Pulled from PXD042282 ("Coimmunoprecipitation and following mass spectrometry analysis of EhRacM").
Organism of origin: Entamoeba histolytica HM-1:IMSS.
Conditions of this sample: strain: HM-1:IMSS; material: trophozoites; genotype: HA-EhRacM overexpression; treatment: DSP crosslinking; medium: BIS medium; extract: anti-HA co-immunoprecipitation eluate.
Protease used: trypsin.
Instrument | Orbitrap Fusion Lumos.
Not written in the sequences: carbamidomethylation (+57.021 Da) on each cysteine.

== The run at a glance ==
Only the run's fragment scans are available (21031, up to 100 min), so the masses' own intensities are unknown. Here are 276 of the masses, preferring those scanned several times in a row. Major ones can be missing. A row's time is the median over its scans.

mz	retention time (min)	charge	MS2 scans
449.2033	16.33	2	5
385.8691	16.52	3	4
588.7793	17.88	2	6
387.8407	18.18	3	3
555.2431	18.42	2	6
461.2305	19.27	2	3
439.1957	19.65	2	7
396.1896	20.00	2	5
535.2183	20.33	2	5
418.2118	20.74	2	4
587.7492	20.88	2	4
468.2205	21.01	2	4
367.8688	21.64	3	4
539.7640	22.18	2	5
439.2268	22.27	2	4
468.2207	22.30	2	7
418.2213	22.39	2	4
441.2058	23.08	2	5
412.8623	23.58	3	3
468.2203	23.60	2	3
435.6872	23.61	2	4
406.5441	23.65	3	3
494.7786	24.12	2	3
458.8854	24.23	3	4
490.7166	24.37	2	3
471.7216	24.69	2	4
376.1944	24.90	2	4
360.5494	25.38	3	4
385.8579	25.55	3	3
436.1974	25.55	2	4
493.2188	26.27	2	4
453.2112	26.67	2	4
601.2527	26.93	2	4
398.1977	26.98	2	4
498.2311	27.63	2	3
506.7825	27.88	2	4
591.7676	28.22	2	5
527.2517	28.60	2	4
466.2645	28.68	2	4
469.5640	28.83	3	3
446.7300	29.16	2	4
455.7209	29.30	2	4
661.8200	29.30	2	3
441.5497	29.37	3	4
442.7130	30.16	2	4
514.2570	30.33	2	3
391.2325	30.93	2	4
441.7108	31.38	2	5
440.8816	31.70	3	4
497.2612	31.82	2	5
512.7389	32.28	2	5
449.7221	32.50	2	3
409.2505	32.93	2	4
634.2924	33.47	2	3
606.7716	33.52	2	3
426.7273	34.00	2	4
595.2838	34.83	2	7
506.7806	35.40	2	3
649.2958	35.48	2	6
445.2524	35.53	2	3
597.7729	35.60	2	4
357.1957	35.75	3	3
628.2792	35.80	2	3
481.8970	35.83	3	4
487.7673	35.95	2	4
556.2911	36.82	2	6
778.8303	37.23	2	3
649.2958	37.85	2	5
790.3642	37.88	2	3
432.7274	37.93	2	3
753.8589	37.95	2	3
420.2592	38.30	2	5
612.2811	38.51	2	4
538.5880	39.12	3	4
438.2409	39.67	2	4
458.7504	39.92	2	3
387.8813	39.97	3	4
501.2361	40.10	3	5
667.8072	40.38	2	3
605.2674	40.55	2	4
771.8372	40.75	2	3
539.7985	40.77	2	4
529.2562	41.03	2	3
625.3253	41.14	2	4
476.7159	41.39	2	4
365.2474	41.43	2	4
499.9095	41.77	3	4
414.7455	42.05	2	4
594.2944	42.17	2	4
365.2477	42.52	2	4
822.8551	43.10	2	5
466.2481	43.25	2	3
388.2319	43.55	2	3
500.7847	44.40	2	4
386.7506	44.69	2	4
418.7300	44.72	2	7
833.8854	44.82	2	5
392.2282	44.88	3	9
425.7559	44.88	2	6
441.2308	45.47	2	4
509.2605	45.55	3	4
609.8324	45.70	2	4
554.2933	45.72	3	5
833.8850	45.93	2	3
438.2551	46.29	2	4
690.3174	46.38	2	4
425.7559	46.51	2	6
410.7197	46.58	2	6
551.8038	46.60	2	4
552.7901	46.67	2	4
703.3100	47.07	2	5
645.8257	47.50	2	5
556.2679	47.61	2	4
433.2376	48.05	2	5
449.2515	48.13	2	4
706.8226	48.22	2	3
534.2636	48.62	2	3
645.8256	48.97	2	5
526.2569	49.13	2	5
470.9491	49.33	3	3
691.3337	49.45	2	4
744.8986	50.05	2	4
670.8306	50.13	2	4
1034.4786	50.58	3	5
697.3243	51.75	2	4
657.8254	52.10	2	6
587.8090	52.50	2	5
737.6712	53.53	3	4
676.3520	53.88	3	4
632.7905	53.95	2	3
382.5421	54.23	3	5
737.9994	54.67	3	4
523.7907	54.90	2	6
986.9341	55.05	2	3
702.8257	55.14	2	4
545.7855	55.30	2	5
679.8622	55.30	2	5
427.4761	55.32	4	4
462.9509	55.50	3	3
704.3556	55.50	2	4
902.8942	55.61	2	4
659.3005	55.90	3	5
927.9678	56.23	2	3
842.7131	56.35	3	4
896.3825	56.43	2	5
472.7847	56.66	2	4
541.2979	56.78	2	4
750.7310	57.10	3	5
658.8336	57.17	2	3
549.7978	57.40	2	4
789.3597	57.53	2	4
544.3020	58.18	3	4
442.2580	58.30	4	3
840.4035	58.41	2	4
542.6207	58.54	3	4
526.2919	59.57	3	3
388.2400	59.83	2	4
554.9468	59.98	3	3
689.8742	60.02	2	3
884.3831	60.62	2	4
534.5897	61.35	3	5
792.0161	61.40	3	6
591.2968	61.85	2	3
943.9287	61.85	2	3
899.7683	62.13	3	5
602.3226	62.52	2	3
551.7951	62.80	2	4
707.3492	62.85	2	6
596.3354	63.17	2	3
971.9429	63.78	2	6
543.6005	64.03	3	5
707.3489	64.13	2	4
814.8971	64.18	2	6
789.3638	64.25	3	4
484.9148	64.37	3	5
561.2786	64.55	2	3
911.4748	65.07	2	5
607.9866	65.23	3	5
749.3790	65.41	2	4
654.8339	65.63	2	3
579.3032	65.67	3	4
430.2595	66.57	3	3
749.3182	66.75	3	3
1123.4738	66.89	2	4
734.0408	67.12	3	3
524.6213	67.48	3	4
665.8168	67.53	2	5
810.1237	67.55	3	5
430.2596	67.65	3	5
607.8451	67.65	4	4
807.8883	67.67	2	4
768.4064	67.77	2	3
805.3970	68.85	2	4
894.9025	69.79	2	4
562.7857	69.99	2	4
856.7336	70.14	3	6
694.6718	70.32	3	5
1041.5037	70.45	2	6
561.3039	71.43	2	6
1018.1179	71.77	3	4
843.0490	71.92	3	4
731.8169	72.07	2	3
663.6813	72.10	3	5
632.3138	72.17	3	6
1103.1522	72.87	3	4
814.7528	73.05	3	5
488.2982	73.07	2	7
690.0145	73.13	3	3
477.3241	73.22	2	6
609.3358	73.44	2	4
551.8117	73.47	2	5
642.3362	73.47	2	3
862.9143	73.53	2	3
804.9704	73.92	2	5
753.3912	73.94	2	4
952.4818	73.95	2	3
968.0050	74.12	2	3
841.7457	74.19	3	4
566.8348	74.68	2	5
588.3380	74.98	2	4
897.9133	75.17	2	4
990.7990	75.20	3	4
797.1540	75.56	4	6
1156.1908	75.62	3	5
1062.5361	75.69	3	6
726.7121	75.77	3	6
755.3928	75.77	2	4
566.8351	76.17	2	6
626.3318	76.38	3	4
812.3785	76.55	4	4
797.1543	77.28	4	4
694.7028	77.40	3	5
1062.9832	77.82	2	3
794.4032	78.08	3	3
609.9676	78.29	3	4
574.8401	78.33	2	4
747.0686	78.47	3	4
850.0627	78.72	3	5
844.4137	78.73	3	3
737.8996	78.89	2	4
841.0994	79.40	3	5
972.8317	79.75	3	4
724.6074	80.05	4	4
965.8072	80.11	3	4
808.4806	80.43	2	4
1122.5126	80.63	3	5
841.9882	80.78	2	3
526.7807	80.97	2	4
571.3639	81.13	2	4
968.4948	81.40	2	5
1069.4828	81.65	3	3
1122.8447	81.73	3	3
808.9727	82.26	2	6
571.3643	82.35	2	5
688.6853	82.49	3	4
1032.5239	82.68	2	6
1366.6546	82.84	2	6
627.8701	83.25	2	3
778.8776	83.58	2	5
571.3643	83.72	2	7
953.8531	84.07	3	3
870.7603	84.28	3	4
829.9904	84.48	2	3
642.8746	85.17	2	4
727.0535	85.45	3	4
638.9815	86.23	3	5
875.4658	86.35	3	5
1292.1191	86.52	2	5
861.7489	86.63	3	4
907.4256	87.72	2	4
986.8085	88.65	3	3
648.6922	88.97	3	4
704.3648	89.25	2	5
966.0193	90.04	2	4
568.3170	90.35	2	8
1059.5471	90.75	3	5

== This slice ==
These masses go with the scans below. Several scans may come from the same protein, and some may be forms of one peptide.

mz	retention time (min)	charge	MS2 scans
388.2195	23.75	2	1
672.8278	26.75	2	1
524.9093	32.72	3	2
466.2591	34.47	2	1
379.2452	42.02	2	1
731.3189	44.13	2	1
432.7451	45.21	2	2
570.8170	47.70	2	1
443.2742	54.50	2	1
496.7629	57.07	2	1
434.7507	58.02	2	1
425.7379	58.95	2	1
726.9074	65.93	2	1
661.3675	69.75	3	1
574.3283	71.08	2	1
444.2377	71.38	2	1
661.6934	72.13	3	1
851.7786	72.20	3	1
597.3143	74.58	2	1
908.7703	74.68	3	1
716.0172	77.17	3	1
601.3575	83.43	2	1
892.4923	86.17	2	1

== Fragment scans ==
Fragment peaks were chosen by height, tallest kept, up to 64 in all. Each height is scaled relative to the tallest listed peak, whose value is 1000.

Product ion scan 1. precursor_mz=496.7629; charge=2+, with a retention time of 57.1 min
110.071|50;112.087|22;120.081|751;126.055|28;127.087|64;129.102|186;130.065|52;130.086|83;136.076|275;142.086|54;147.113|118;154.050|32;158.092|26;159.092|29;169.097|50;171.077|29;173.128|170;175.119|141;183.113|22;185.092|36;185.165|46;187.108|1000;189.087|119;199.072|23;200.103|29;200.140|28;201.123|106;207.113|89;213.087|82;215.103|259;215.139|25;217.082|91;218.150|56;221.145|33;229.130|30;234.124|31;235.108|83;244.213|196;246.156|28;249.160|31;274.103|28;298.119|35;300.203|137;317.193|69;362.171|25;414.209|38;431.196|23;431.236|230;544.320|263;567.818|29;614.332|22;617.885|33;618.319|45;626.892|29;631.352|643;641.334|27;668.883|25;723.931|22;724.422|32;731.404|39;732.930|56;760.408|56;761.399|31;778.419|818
Interpretation: DVFSLNAAR (0.99)
From: DUF62-containing protein (EHI_100370, C4M0V6)
What each peak is: {"y1+": 175.119, "y2+": 246.156, "y3+": 317.193, "y4+": 431.236, "y5+": 544.320, "y6+": 631.352, "y7+": 778.419, "b2+": 215.103, "b3+": 362.171, "y1-NH3+": 158.092, "y2-NH3+": 229.130, "y4-NH3+": 414.209, "y6-NH3+": 614.332, "y7-H2O+": 760.408, "y7-NH3+": 761.399, "b4-H2O+": 431.196, "a2+": 187.108, "internal SL-CO": 173.128, "internal SL-H2O": 183.113, "internal SL": 201.123, "internal FS-CO": 207.113, "internal FS": 235.108, "imm R-NH3": 112.087, "imm F": 120.081}

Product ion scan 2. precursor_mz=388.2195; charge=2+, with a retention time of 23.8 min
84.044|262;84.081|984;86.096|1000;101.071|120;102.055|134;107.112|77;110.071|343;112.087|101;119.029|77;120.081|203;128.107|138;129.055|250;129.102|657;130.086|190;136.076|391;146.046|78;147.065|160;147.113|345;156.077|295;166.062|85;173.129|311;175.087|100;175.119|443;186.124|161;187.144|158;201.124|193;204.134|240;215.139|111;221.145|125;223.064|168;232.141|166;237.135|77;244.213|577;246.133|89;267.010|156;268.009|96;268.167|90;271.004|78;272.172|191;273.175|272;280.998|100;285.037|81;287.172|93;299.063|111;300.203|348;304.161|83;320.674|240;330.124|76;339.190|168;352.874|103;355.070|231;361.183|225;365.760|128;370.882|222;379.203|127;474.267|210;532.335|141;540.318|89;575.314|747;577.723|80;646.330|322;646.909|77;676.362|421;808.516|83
Interpretation: VTTIEGR (0.99)
From: Sm protein B (EHI_060400, C4M6J5)
What each peak is: {"y1+": 175.119, "y2+": 232.141, "y3+": 361.183, "y4+": 474.267, "y5+": 575.314, "y6+": 676.362, "b2+": 201.124, "a2+": 173.129, "imm E-H2O": 84.044, "imm L/I": 86.096, "imm E": 102.055, "imm R-NH3": 112.087}

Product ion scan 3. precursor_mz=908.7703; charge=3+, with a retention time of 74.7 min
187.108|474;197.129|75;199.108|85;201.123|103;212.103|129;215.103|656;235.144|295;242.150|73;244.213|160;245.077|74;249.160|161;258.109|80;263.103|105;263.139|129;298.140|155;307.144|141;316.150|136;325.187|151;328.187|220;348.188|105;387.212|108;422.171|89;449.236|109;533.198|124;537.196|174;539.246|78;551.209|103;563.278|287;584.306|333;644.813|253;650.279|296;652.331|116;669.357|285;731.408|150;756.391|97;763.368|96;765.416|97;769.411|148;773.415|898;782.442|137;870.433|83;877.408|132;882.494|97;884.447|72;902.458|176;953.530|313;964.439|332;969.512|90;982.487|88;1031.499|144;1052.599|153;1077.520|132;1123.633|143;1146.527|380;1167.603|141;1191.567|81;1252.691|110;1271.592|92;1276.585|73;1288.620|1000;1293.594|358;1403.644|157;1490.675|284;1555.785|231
Interpretation: ALQENLIGGYGTDVFDEEPINTSNK (0.90)
From: D-glycerate dehydrogenase, putative (EHI_134030, A0A8U0WPL6)
What each peak is: {"y3+": 348.188, "y4+": 449.236, "y5+": 563.278, "y7+": 773.415, "y7++": 387.212, "y8+": 902.458, "y9+": 1031.499, "y10+": 1146.527, "y11+": 1293.594, "b6+": 669.357, "b7+": 782.442, "y7-NH3+": 756.391, "y8-H2O+": 884.447, "y13-NH3+": 1490.675, "b5-NH3+": 539.246, "b6-NH3+": 652.331, "b7-NH3+": 765.416, "internal TDV-H2O": 298.140, "internal TDV": 316.150, "internal PIN": 325.187}
Likely interfering peptide: DVLSDPNLSNILDDCK/2 at m/z 909.43, with b2+ 215.103, y2+ 307.144, b3+ 328.187, y3+ 422.171, y4+ 537.196, y5+ 650.279, y6+ 763.368, y7+ 877.408, y8+ 964.439, y9+ 1077.520, y10+ 1191.567, y11+ 1288.620, y12+ 1403.644

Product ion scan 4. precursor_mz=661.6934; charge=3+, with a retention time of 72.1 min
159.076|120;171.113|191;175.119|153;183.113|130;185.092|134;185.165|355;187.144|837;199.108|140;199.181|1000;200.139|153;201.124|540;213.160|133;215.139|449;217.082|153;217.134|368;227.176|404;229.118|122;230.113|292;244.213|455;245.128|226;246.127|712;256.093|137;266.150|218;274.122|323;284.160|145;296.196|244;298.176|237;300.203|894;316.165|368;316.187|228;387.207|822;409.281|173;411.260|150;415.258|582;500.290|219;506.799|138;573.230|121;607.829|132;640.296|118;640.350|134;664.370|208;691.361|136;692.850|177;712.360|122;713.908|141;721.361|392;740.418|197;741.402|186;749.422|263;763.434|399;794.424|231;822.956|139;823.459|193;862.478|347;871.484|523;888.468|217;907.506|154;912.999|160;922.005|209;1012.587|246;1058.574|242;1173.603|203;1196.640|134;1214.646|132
Interpretation: TITLIGPNN[+0.9840]GIFTHSLQR (0.95)
From: DUF62-containing protein (EHI_100370, C4M0V6)
What each peak is: {"y1+": 175.119, "y5+": 640.350, "y6+": 741.402, "y7+": 888.468, "y9+": 1058.574, "y10+": 1173.603, "y12++": 692.850, "y13++": 721.361, "b2+": 215.139, "b3+": 316.187, "y13-H2O++": 712.360, "b3-H2O+": 298.176, "b4-H2O+": 411.260, "a2+": 187.144}

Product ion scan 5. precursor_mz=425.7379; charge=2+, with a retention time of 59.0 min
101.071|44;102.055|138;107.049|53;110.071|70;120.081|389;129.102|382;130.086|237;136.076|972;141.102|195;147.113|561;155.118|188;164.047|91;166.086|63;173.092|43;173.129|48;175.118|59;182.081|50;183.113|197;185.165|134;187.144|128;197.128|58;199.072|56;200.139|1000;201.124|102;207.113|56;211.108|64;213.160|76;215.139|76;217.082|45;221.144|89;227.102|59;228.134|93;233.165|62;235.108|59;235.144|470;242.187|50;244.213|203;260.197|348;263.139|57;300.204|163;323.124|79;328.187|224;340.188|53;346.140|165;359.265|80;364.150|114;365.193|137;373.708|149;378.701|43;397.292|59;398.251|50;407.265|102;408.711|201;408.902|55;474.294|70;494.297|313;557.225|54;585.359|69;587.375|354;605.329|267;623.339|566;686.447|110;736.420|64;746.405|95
Interpretation: NIESFLK (0.99)
From: D-glycerate dehydrogenase, putative (EHI_134030, A0A8U0WPL6)
What each peak is: {"y1+": 147.113, "y2+": 260.197, "y3+": 407.265, "y4+": 494.297, "y5+": 623.339, "y6+": 736.420, "b2+": 228.134, "y1-H2O+": 129.102, "y1-NH3+": 130.086, "y2-H2O+": 242.187, "y5-H2O+": 605.329, "b2-NH3+": 211.108, "a2+": 200.139, "internal ESF-H2O": 346.140, "internal ESF": 364.150, "imm E": 102.055, "imm F": 120.081}

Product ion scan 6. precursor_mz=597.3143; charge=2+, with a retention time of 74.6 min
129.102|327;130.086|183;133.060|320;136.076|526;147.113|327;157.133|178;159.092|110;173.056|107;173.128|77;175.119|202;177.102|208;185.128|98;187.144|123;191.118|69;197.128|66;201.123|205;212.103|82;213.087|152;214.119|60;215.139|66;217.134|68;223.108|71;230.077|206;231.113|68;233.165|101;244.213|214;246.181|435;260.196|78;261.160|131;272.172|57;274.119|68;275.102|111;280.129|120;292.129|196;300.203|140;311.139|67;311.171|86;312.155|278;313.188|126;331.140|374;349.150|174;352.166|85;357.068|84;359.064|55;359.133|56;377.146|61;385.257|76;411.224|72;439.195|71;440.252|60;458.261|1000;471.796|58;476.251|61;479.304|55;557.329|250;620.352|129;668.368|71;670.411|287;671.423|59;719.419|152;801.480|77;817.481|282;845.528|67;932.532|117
Interpretation: GDGFFLVPDVK (0.99)
From: Scavenger mRNA decapping enzyme, putative (EHI_192480, C4M1G8)
What each peak is: {"y1+": 147.113, "y2+": 246.181, "y4+": 458.261, "y5+": 557.329, "y6+": 670.411, "y7+": 817.481, "b2+": 173.056, "b3+": 230.077, "b4+": 377.146, "y1-H2O+": 129.102, "y1-NH3+": 130.086, "y4-H2O+": 440.252, "b4-H2O+": 359.133, "a4+": 349.150, "internal VPD": 312.155, "internal GFF": 352.166, "internal VPDV": 411.224}

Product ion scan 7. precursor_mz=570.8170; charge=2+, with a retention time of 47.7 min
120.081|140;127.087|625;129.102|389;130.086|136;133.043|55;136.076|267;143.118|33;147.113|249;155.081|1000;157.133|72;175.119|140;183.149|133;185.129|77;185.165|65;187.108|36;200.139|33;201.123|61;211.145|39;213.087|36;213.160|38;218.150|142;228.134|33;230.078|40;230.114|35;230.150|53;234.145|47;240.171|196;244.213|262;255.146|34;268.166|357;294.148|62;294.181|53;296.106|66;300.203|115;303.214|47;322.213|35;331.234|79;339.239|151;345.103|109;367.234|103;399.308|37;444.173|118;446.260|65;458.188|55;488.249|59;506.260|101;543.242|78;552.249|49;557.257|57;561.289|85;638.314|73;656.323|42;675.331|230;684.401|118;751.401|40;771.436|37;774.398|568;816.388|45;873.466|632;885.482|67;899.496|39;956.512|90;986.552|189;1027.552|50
Interpretation: GPIVVNDDIAK (0.99)
From: D-glycerate dehydrogenase, putative (EHI_134030, A0A8U0WPL6)
What each peak is: {"y1+": 147.113, "y2+": 218.150, "y3+": 331.234, "y4+": 446.260, "y5+": 561.289, "y6+": 675.331, "y7+": 774.398, "y8+": 873.466, "y9+": 986.552, "b2+": 155.081, "b3+": 268.166, "b4+": 367.234, "y1-H2O+": 129.102, "y1-NH3+": 130.086, "y2-H2O+": 200.139, "y2-NH3+": 201.123, "a2+": 127.087, "a3+": 240.171, "a4+": 339.239, "internal IA-CO": 157.133, "internal PI-CO": 183.149, "internal IA": 185.129, "internal IV-CO": 185.165, "internal PI": 211.145, "internal IV": 213.160, "internal ND": 230.078, "internal NDD": 345.103, "internal VNDD": 444.173, "internal NDDI": 458.188}

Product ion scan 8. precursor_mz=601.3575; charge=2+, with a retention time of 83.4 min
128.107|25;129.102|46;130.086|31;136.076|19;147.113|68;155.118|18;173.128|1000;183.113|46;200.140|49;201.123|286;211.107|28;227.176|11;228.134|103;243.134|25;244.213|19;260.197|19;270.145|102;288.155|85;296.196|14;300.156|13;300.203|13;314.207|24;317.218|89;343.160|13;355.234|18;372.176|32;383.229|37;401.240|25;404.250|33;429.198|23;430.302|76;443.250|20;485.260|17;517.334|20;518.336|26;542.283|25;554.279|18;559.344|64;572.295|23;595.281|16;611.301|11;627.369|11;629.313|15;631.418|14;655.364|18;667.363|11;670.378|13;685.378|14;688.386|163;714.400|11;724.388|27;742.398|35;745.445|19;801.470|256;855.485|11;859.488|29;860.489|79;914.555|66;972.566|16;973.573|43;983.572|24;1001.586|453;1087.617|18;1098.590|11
Interpretation: SISLLEELGIK (0.99)
From: Rap/Ran GTPase-activating protein, putative (EHI_155710, C4LWC0)
What each peak is: {"y1+": 147.113, "y2+": 260.197, "y3+": 317.218, "y4+": 430.302, "y5+": 559.344, "y6+": 688.386, "y7+": 801.470, "y8+": 914.555, "y9+": 1001.586, "b2+": 201.123, "b3+": 288.155, "b4+": 401.240, "y1-H2O+": 129.102, "y1-NH3+": 130.086, "y6-H2O+": 670.378, "y9-H2O+": 983.572, "b2-H2O+": 183.113, "b3-H2O+": 270.145, "b4-H2O+": 383.229, "a2+": 173.128, "internal LL": 227.176, "internal LE": 243.134, "internal ISL-H2O": 296.196, "internal ELG": 300.156, "internal ISL": 314.207, "internal LEE": 372.176, "internal EELG": 429.198, "internal SLLE": 443.250, "internal LLEE": 485.260}

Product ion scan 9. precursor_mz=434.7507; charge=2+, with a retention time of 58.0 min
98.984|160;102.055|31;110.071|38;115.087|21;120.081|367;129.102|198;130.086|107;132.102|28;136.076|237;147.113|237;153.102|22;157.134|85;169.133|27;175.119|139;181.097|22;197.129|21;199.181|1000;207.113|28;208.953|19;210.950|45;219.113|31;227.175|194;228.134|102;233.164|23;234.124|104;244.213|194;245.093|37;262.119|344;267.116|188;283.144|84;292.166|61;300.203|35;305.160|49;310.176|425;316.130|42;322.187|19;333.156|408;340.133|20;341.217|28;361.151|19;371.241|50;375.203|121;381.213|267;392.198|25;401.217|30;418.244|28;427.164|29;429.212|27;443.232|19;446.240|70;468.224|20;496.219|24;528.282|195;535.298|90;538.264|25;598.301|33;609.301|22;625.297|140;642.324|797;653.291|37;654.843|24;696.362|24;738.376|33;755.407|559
Interpretation: LLNFAYK (0.99)
From: Nucleoplasmin-like domain-containing protein (EHI_178460, C4LUR2)
What each peak is: {"y1+": 147.113, "y2+": 310.176, "y3+": 381.213, "y4+": 528.282, "y5+": 642.324, "y6+": 755.407, "b2+": 227.175, "b3+": 341.217, "y1-H2O+": 129.102, "y1-NH3+": 130.086, "y2-H2O+": 292.166, "y5-NH3+": 625.297, "y6-NH3+": 738.376, "a2+": 199.181, "internal FA": 219.113, "internal LN": 228.134, "internal NF-CO": 234.124, "internal NF": 262.119, "internal NFA": 333.156, "internal LNF": 375.203, "internal LNFA": 446.240, "internal NFAY": 496.219, "imm F": 120.081, "imm Y": 136.076}

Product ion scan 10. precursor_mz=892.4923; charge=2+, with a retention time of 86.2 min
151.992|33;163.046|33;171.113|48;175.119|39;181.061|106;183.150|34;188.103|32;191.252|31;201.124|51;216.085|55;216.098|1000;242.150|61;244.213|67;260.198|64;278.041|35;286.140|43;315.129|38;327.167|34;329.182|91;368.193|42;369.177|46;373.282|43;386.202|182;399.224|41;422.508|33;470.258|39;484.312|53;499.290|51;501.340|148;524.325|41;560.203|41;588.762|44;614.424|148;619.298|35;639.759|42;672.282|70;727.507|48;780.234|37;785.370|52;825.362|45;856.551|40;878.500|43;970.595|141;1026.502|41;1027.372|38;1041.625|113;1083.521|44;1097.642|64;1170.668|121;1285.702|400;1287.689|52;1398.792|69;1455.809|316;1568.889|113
Interpretation: SQIGIDEANELIQLIK (0.99)
From: Scavenger mRNA decapping enzyme, putative (EHI_192480, C4M1G8)
What each peak is: {"y2+": 260.198, "y3+": 373.282, "y4+": 501.340, "y5+": 614.424, "y6+": 727.507, "y7+": 856.551, "y8+": 970.595, "y9+": 1041.625, "y10+": 1170.668, "y11+": 1285.702, "y12+": 1398.792, "y13+": 1455.809, "y14+": 1568.889, "b2+": 216.098, "b3+": 329.182, "b4+": 386.202, "b5+": 499.290, "y4-NH3+": 484.312, "b4-H2O+": 368.193, "b4-NH3+": 369.177, "a2+": 188.103, "internal IG": 171.113, "internal QI": 242.150, "internal GID": 286.140, "internal EAN": 315.129, "internal IGID": 399.224, "internal NELI": 470.258}

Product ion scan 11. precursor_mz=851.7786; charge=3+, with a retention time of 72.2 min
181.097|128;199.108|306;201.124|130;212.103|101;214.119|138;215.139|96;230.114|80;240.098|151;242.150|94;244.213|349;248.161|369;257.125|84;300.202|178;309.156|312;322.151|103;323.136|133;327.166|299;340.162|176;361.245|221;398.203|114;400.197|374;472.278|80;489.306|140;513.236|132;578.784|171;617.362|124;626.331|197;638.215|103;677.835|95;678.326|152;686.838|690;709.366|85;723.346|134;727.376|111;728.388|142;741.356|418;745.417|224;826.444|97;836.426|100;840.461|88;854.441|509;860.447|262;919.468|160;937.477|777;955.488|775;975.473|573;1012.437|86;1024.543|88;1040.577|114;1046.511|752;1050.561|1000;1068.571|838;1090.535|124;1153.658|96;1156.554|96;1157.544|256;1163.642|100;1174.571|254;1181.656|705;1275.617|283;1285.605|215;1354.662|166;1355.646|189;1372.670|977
Interpretation: EVIFHDITLIPTQADDQQQLTK (0.99)
From: Rap/Ran GTPase-activating protein, putative (EHI_155710, C4LWC0)
What each peak is: {"y2+": 248.161, "y3+": 361.245, "y4+": 489.306, "y5+": 617.362, "y6+": 745.417, "y7+": 860.447, "y8+": 975.473, "y9+": 1046.511, "y10+": 1174.571, "y11+": 1275.617, "y12+": 1372.670, "y12++": 686.838, "b5+": 626.331, "b6+": 741.356, "b7+": 854.441, "b8+": 955.488, "b9+": 1068.571, "b10+": 1181.656, "y4-NH3+": 472.278, "y6-NH3+": 728.388, "y10-H2O+": 1156.554, "y10-NH3+": 1157.544, "y10-H2O++": 578.784, "y12-H2O+": 1354.662, "y12-NH3+": 1355.646, "y12-H2O++": 677.835, "y12-NH3++": 678.326, "b6-H2O+": 723.346, "b7-H2O+": 836.426, "b8-H2O+": 937.477, "b9-H2O+": 1050.561, "b10-H2O+": 1163.642, "a2+": 201.124, "a7+": 826.444, "a9+": 1040.577, "a10+": 1153.658, "internal PT-H2O": 181.097, "internal PT": 199.108, "internal TQ-H2O": 212.103, "internal IT": 215.139, "internal TQ": 230.114, "internal QL": 242.150, "internal QQ": 257.125, "internal PTQ-H2O": 309.156, "internal PTQ": 327.166, "internal PTQA": 398.203}

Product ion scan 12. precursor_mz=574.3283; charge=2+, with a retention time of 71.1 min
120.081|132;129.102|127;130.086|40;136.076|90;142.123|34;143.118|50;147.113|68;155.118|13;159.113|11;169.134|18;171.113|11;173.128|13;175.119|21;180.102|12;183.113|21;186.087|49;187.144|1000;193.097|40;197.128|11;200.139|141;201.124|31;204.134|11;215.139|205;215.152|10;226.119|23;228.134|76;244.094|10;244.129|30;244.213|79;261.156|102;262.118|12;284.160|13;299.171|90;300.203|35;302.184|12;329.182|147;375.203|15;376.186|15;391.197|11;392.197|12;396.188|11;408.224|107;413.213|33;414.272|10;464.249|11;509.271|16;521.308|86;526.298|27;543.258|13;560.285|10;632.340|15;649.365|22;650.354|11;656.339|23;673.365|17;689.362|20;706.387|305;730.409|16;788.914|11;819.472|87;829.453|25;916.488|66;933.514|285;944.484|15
Interpretation: TINIGQLFNK (0.99)
From: Rap/Ran GTPase-activating protein, putative (EHI_155710, C4LWC0)
What each peak is: {"y1+": 147.113, "y2+": 261.156, "y3+": 408.224, "y4+": 521.308, "y5+": 649.365, "y6+": 706.387, "y7+": 819.472, "y8+": 933.514, "b2+": 215.139, "b3+": 329.182, "y1-H2O+": 129.102, "y1-NH3+": 130.086, "y2-NH3+": 244.129, "y3-NH3+": 391.197, "y5-NH3+": 632.340, "y6-NH3+": 689.362, "y8-NH3+": 916.488, "b2-H2O+": 197.128, "a2+": 187.144, "internal IG-CO": 143.118, "internal IG": 171.113, "internal GQ": 186.087, "internal IN-CO": 200.139, "internal IN": 228.134, "internal FN": 262.118, "internal IGQ": 299.171, "internal LFN": 375.203, "internal NIGQ": 413.213, "imm F": 120.081}

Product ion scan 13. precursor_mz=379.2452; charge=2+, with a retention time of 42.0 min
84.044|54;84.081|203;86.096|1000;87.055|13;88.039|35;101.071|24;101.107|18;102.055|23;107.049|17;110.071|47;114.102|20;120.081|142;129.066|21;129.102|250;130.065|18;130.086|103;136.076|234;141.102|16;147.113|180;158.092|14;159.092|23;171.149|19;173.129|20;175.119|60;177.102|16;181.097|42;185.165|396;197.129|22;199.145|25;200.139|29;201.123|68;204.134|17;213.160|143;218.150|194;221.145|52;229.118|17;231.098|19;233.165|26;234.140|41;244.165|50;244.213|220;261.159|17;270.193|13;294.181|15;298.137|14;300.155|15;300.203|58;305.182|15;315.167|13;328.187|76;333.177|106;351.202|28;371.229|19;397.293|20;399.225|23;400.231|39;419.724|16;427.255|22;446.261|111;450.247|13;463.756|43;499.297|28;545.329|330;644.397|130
Interpretation: IVVLDAK (0.99)
From: D-glycerate dehydrogenase, putative (EHI_134030, A0A8U0WPL6)
What each peak is: {"y1+": 147.113, "y2+": 218.150, "y3+": 333.177, "y4+": 446.261, "y5+": 545.329, "y6+": 644.397, "b2+": 213.160, "y1-H2O+": 129.102, "y1-NH3+": 130.086, "y2-H2O+": 200.139, "y2-NH3+": 201.123, "y3-H2O+": 315.167, "a2+": 185.165, "internal VV-CO": 171.149, "internal VV": 199.145, "internal LD": 229.118, "internal LDA": 300.155, "internal VLD": 328.187, "internal VLDA": 399.225, "internal VVLD": 427.255, "imm K-NH3": 84.081, "imm L/I": 86.096, "imm D": 88.039, "imm K": 101.107}

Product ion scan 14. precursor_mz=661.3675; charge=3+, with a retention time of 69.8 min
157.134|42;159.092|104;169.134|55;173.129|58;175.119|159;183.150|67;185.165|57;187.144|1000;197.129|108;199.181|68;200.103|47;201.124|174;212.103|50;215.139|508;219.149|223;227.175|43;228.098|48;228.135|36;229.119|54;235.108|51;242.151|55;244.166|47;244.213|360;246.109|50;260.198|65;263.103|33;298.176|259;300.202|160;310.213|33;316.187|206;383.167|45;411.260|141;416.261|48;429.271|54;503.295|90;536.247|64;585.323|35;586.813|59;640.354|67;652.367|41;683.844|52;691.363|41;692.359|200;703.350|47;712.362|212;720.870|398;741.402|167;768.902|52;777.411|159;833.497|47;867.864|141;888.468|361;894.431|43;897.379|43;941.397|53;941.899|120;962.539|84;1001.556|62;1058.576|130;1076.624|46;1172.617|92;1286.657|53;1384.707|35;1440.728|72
Against scan 4, the neutral mass is about 0.98 Da lighter. The peaks in common include scan 4's b2+, b3+, y1+, y5+, y6+, y7+ and y9+. Moved by the same mass, divided by the ion's charge: that scan's y10+ to 1172.617, y12++ to 692.359, y13++ to 720.870.
Interpretation: TITLIGPNNGIFTHSLQR (0.99)
From: DUF62-containing protein (EHI_100370, C4M0V6)
What each peak is: {"y1+": 175.119, "y3+": 416.261, "y4+": 503.295, "y5+": 640.354, "y6+": 741.402, "y7+": 888.468, "y8+": 1001.556, "y9+": 1058.576, "y10+": 1172.617, "y10++": 586.813, "y11+": 1286.657, "y12++": 692.359, "y13+": 1440.728, "y13++": 720.870, "y14++": 777.411, "b2+": 215.139, "b3+": 316.187, "b4+": 429.271, "y12-NH3++": 683.844, "y13-NH3++": 712.362, "y14-NH3++": 768.902, "b2-H2O+": 197.129, "b3-H2O+": 298.176, "b4-H2O+": 411.260, "a2+": 187.144, "internal SL-CO": 173.129, "internal LI-CO": 199.181, "internal SL": 201.124, "internal PN": 212.103, "internal LI": 227.175, "internal LQ": 242.151, "internal GPNN": 383.167}

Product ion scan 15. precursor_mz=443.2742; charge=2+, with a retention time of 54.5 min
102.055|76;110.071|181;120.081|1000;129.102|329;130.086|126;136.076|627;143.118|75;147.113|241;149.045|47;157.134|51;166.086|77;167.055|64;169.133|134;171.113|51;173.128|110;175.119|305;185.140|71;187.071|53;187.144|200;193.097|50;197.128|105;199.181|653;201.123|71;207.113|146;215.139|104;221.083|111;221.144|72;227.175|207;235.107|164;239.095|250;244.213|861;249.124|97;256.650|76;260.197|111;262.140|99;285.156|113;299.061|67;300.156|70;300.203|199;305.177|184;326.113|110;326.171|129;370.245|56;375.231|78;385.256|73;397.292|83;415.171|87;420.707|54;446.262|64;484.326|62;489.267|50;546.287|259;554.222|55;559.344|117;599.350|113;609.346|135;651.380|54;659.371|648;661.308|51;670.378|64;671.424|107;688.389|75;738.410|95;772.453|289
Interpretation: ILLGNLDK (0.99)
From: Rap/Ran GTPase-activating protein, putative (EHI_155710, C4LWC0)
What each peak is: {"y1+": 147.113, "y2+": 262.140, "y4+": 489.267, "y5+": 546.287, "y6+": 659.371, "y7+": 772.453, "b2+": 227.175, "y1-H2O+": 129.102, "y1-NH3+": 130.086, "a2+": 199.181, "internal LGN": 285.156}

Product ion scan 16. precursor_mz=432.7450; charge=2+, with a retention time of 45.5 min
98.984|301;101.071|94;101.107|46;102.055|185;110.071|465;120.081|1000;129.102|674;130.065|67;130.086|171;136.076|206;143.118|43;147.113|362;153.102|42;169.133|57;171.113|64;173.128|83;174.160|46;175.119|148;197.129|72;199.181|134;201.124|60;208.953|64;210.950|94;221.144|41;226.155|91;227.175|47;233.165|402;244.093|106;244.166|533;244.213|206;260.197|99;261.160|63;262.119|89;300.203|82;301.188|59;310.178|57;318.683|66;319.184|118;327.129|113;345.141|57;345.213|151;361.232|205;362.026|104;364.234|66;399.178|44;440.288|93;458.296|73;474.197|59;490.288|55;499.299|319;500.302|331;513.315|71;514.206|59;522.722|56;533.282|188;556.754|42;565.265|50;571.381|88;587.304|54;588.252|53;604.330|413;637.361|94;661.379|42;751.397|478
Interpretation: LFNETIK (0.85)
From: D-glycerate dehydrogenase, putative (EHI_134030, A0A8U0WPL6)
What each peak is: {"y1+": 147.113, "y2+": 260.197, "y4+": 490.288, "y5+": 604.330, "y6+": 751.397, "b2+": 261.160, "y1-H2O+": 129.102, "y1-NH3+": 130.086, "y5-NH3+": 587.304, "a2+": 233.165, "internal NET-H2O": 327.129, "internal NET": 345.141, "imm K": 101.107, "imm E": 102.055, "imm F": 120.081}

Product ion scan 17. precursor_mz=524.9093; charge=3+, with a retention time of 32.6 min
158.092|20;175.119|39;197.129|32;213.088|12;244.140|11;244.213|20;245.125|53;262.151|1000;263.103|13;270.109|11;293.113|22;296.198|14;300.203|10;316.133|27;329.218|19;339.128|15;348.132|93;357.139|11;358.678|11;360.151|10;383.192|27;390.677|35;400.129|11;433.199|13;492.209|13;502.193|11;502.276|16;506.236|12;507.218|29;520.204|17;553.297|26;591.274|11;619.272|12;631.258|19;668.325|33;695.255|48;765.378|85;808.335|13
Interpretation: TGHHM[+15.9949]DIPDGSYVK (0.90)
From: Nucleoplasmin-like domain-containing protein (EHI_178460, C4LUR2)
What each peak is: {"y5+": 553.297, "y6+": 668.325, "y7+": 765.378, "y7++": 383.192, "b6+": 695.255, "b6++": 348.132, "b7+": 808.335, "b6-CH4SO+": 631.258, "b6-H2O++": 339.128}

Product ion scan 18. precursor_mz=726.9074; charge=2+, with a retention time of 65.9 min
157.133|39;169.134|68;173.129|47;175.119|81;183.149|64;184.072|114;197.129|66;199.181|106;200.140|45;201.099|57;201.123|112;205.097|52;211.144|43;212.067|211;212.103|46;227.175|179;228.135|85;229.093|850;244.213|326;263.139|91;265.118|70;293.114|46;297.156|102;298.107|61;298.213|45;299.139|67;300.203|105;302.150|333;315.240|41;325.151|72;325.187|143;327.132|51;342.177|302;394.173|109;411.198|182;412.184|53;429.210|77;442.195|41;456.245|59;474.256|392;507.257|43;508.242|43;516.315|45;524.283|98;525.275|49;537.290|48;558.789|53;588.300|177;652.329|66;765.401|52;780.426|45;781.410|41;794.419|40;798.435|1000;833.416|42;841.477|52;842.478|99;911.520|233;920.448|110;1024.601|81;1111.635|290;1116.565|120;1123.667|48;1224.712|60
Interpretation: NNISLIPINPTEK (0.99)
From: Rap/Ran GTPase-activating protein, putative (EHI_155710, C4LWC0)
What each peak is: {"y4+": 474.256, "y5+": 588.300, "y7+": 798.435, "y8+": 911.520, "y9+": 1024.601, "y10+": 1111.635, "y11+": 1224.712, "b2+": 229.093, "b3+": 342.177, "b4+": 429.210, "y4-H2O+": 456.245, "y7-H2O+": 780.426, "y7-NH3+": 781.410, "b2-NH3+": 212.067, "b3-NH3+": 325.151, "b4-H2O+": 411.198, "b4-NH3+": 412.184, "b5-H2O+": 524.283, "a2+": 201.099, "internal IS-CO": 173.129, "internal IP-CO": 183.149, "internal LI-CO": 199.181, "internal NI-CO": 200.140, "internal IS": 201.123, "internal IP": 211.144, "internal NP": 212.103, "internal LI": 227.175, "internal NI": 228.135, "internal PIN": 325.187, "internal NPTE": 442.195, "internal PINPTE": 652.329}

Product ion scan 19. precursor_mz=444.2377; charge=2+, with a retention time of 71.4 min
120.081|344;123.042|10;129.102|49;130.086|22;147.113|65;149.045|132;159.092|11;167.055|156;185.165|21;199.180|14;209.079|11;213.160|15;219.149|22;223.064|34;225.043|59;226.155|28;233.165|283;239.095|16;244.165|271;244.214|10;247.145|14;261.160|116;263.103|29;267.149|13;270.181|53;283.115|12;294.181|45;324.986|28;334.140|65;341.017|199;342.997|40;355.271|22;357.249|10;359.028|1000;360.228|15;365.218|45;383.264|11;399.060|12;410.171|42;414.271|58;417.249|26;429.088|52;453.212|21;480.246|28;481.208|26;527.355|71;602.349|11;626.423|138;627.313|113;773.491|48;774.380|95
Interpretation: IFFDAFK (0.99)
From: Rap/Ran GTPase-activating protein, putative (EHI_155710, C4LWC0)
What each peak is: {"y1+": 147.113, "y2+": 294.181, "y3+": 365.218, "y4+": 480.246, "y5+": 627.313, "y6+": 774.380, "b2+": 261.160, "y1-H2O+": 129.102, "y1-NH3+": 130.086, "a2+": 233.165, "internal FDA": 334.140, "internal FFD": 410.171, "internal FFDA": 481.208, "imm F": 120.081}
Likely interfering peptide: LFVIGLPK/2 at m/z 443.79, with y2+ 244.165, y3+ 357.249, b3+ 360.228, y4+ 414.271, y5+ 527.355, y6+ 626.423, y7+ 773.491

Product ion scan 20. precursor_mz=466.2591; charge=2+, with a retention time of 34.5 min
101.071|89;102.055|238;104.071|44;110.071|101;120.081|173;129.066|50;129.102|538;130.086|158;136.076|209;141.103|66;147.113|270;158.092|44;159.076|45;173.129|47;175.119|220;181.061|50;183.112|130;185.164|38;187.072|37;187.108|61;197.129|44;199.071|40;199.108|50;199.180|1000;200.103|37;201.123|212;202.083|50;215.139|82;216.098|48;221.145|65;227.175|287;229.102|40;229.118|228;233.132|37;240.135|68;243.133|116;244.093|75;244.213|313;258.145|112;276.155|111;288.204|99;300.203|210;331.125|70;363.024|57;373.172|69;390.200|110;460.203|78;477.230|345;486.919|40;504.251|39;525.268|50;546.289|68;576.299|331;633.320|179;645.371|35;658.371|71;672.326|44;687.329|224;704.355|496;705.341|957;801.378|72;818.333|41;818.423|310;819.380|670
Interpretation: LLEVSNEK (0.99)
From: D-glycerate dehydrogenase, putative (EHI_134030, A0A8U0WPL6)
What each peak is: {"y1+": 147.113, "y2+": 276.155, "y3+": 390.200, "y4+": 477.230, "y5+": 576.299, "y6+": 705.341, "y7+": 818.423, "b2+": 227.175, "y1-H2O+": 129.102, "y1-NH3+": 130.086, "y2-H2O+": 258.145, "y3-NH3+": 373.172, "y4-NH3+": 460.203, "y6-H2O+": 687.329, "a2+": 199.180, "internal VS": 187.108, "internal SN": 202.083, "internal LE-CO": 215.139, "internal NE-CO": 216.098, "internal LE": 243.133, "internal NE": 244.093, "internal SNE": 331.125, "imm E": 102.055}
Likely interfering peptide: IDASEEIR/2 at m/z 466.74, with y1+ 175.119, b2+ 229.118, y2+ 288.204, y4+ 546.289, y5+ 633.320, y6+ 704.355, y7+ 819.380

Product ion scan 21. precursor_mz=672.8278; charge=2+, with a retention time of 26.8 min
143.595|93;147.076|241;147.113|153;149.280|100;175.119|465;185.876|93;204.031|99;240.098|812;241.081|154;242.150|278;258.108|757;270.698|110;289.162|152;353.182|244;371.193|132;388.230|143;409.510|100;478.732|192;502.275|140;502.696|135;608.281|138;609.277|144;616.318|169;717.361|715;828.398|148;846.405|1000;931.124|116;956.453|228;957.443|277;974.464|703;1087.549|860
Interpretation: EQLQETNNVNR (0.99)
From: Rap/Ran GTPase-activating protein, putative (EHI_155710, C4LWC0)
What each peak is: {"y1+": 175.119, "y2+": 289.162, "y3+": 388.230, "y4+": 502.275, "y5+": 616.318, "y6+": 717.361, "y7+": 846.405, "y8+": 974.464, "y9+": 1087.549, "b2+": 258.108, "b3+": 371.193, "y7-H2O+": 828.398, "y8-H2O+": 956.453, "y8-H2O++": 478.732, "b2-H2O+": 240.098, "b2-NH3+": 241.081, "b3-H2O+": 353.182, "internal QL": 242.150}

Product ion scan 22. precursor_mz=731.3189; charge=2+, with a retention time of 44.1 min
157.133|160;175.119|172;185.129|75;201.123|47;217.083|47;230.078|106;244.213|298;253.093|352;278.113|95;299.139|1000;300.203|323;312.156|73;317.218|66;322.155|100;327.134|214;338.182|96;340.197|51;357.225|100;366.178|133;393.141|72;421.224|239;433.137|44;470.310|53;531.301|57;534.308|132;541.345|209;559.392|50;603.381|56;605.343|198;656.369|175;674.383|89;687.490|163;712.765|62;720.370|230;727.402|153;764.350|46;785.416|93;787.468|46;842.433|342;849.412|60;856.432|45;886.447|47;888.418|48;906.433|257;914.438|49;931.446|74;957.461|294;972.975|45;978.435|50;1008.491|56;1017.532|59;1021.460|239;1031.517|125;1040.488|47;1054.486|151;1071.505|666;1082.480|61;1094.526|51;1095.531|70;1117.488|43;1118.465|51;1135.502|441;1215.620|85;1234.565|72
Interpretation: YYNDGEDAIVM[+15.9949]R (0.99)
From: Acetyltransferase, GNAT family (EHI_005070, C4M0A1)
What each peak is: {"y1+": 175.119, "y2+": 322.155, "y3+": 421.224, "y4+": 534.308, "y5+": 605.343, "y6+": 720.370, "y7+": 849.412, "y8+": 906.433, "y9+": 1021.460, "y10+": 1135.502, "b2+": 327.134, "y3-CH4SO+": 357.225, "y4-CH4SO+": 470.310, "y5-CH4SO+": 541.345, "y6-CH4SO+": 656.369, "y7-CH4SO+": 785.416, "y8-CH4SO+": 842.433, "y8-H2O+": 888.418, "y9-CH4SO+": 957.461, "y10-CH4SO+": 1071.505, "y10-H2O+": 1117.488, "y11-CH4SO+": 1234.565, "a2+": 299.139, "internal YND": 393.141}

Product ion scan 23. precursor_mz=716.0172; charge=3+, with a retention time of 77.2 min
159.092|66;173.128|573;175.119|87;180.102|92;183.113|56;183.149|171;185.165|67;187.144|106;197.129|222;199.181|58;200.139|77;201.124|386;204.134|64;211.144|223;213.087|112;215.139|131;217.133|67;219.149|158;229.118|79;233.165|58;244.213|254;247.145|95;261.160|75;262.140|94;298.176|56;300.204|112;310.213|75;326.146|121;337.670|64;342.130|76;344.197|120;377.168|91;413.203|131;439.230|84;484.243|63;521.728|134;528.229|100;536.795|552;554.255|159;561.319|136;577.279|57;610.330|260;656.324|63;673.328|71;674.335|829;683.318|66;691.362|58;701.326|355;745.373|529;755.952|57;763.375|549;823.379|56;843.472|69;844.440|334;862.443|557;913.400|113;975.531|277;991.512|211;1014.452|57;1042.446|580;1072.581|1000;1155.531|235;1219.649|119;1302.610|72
Interpretation: STHLDFPDEIFVAPSLDDK (0.99)
From: Rap/Ran GTPase-activating protein, putative (EHI_155710, C4LWC0)
What each peak is: {"y2+": 262.140, "y3+": 377.168, "y5+": 577.279, "y6+": 674.335, "y6++": 337.670, "y7+": 745.373, "y8+": 844.440, "y9+": 991.512, "b3+": 326.146, "b4+": 439.230, "b5+": 554.255, "b6+": 701.326, "b8+": 913.400, "b9+": 1042.446, "b9++": 521.728, "b10+": 1155.531, "b11+": 1302.610, "y6-H2O+": 656.324, "b6-H2O+": 683.318, "a6+": 673.328, "a9+": 1014.452, "internal PSL": 298.176, "internal PDE": 342.130, "internal PSLD": 413.203, "internal PSLDD": 528.229}

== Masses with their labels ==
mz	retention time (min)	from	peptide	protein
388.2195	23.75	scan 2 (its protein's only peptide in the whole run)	VTTIEGR	Sm protein B (C4M6J5) (rests on one peptide)
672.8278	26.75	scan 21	EQLQETNNVNR	Rap/Ran GTPase-activating protein, putative (C4LWC0)
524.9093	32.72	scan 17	TGHHM[+15.9949]DIPDGSYVK	Nucleoplasmin-like domain-containing protein (C4LUR2)
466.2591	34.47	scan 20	LLEVSNEK	D-glycerate dehydrogenase, putative (A0A8U0WPL6)
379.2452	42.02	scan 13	IVVLDAK	D-glycerate dehydrogenase, putative (A0A8U0WPL6)
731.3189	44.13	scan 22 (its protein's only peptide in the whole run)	YYNDGEDAIVM[+15.9949]R	Acetyltransferase, GNAT family (C4M0A1) (rests on one peptide)
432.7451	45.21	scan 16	LFNETIK	D-glycerate dehydrogenase, putative (A0A8U0WPL6)
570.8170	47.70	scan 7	GPIVVNDDIAK	D-glycerate dehydrogenase, putative (A0A8U0WPL6)
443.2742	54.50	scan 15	ILLGNLDK	Rap/Ran GTPase-activating protein, putative (C4LWC0)
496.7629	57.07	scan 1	DVFSLNAAR	DUF62-containing protein (C4M0V6)
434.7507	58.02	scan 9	LLNFAYK	Nucleoplasmin-like domain-containing protein (C4LUR2)
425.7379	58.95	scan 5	NIESFLK	D-glycerate dehydrogenase, putative (A0A8U0WPL6)
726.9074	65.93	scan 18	NNISLIPINPTEK	Rap/Ran GTPase-activating protein, putative (C4LWC0)
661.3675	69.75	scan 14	TITLIGPNNGIFTHSLQR	DUF62-containing protein (C4M0V6)
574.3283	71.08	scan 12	TINIGQLFNK	Rap/Ran GTPase-activating protein, putative (C4LWC0)
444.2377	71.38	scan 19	IFFDAFK	Rap/Ran GTPase-activating protein, putative (C4LWC0)
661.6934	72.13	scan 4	TITLIGPNN[+0.9840]GIFTHSLQR	DUF62-containing protein (C4M0V6)
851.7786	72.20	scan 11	EVIFHDITLIPTQADDQQQLTK	Rap/Ran GTPase-activating protein, putative (C4LWC0)
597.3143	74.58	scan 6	GDGFFLVPDVK	Scavenger mRNA decapping enzyme, putative (C4M1G8)
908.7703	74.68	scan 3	ALQENLIGGYGTDVFDEEPINTSNK	D-glycerate dehydrogenase, putative (A0A8U0WPL6)
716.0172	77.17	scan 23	STHLDFPDEIFVAPSLDDK	Rap/Ran GTPase-activating protein, putative (C4LWC0)
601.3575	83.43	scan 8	SISLLEELGIK	Rap/Ran GTPase-activating protein, putative (C4LWC0)
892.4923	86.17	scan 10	SQIGIDEANELIQLIK	Scavenger mRNA decapping enzyme, putative (C4M1G8)

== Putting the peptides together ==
- Scans 1, 4 and 14: 2 peptides of DUF62-containing protein (EHI_100370, C4M0V6). These scans cover residues 86-103 and 127-135 of its 248 residues.
- Scans 3, 5, 7, 13, 16 and 20: 6 peptides of D-glycerate dehydrogenase, putative (EHI_134030, A0A8U0WPL6). These scans cover residues 3-9, 236-279 and 297-310 of its 318 residues.
- Scans 6 and 10: 2 peptides of Scavenger mRNA decapping enzyme, putative (EHI_192480, C4M1G8). These scans cover residues 32-47 and 141-151 of its 281 residues.
- Scans 8, 11, 12, 15, 18, 19, 21 and 23: 8 peptides of Rap/Ran GTPase-activating protein, putative (EHI_155710, C4LWC0). These scans cover residues 149-158, 474-492, 570-576, 658-668, 944-954, 1080-1092, 1095-1102 and 1179-1200 of its 1340 residues.
- Scans 9 and 17: 2 peptides of Nucleoplasmin-like domain-containing protein (EHI_178460, C4LUR2). These scans cover residues 9-29 of its 191 residues.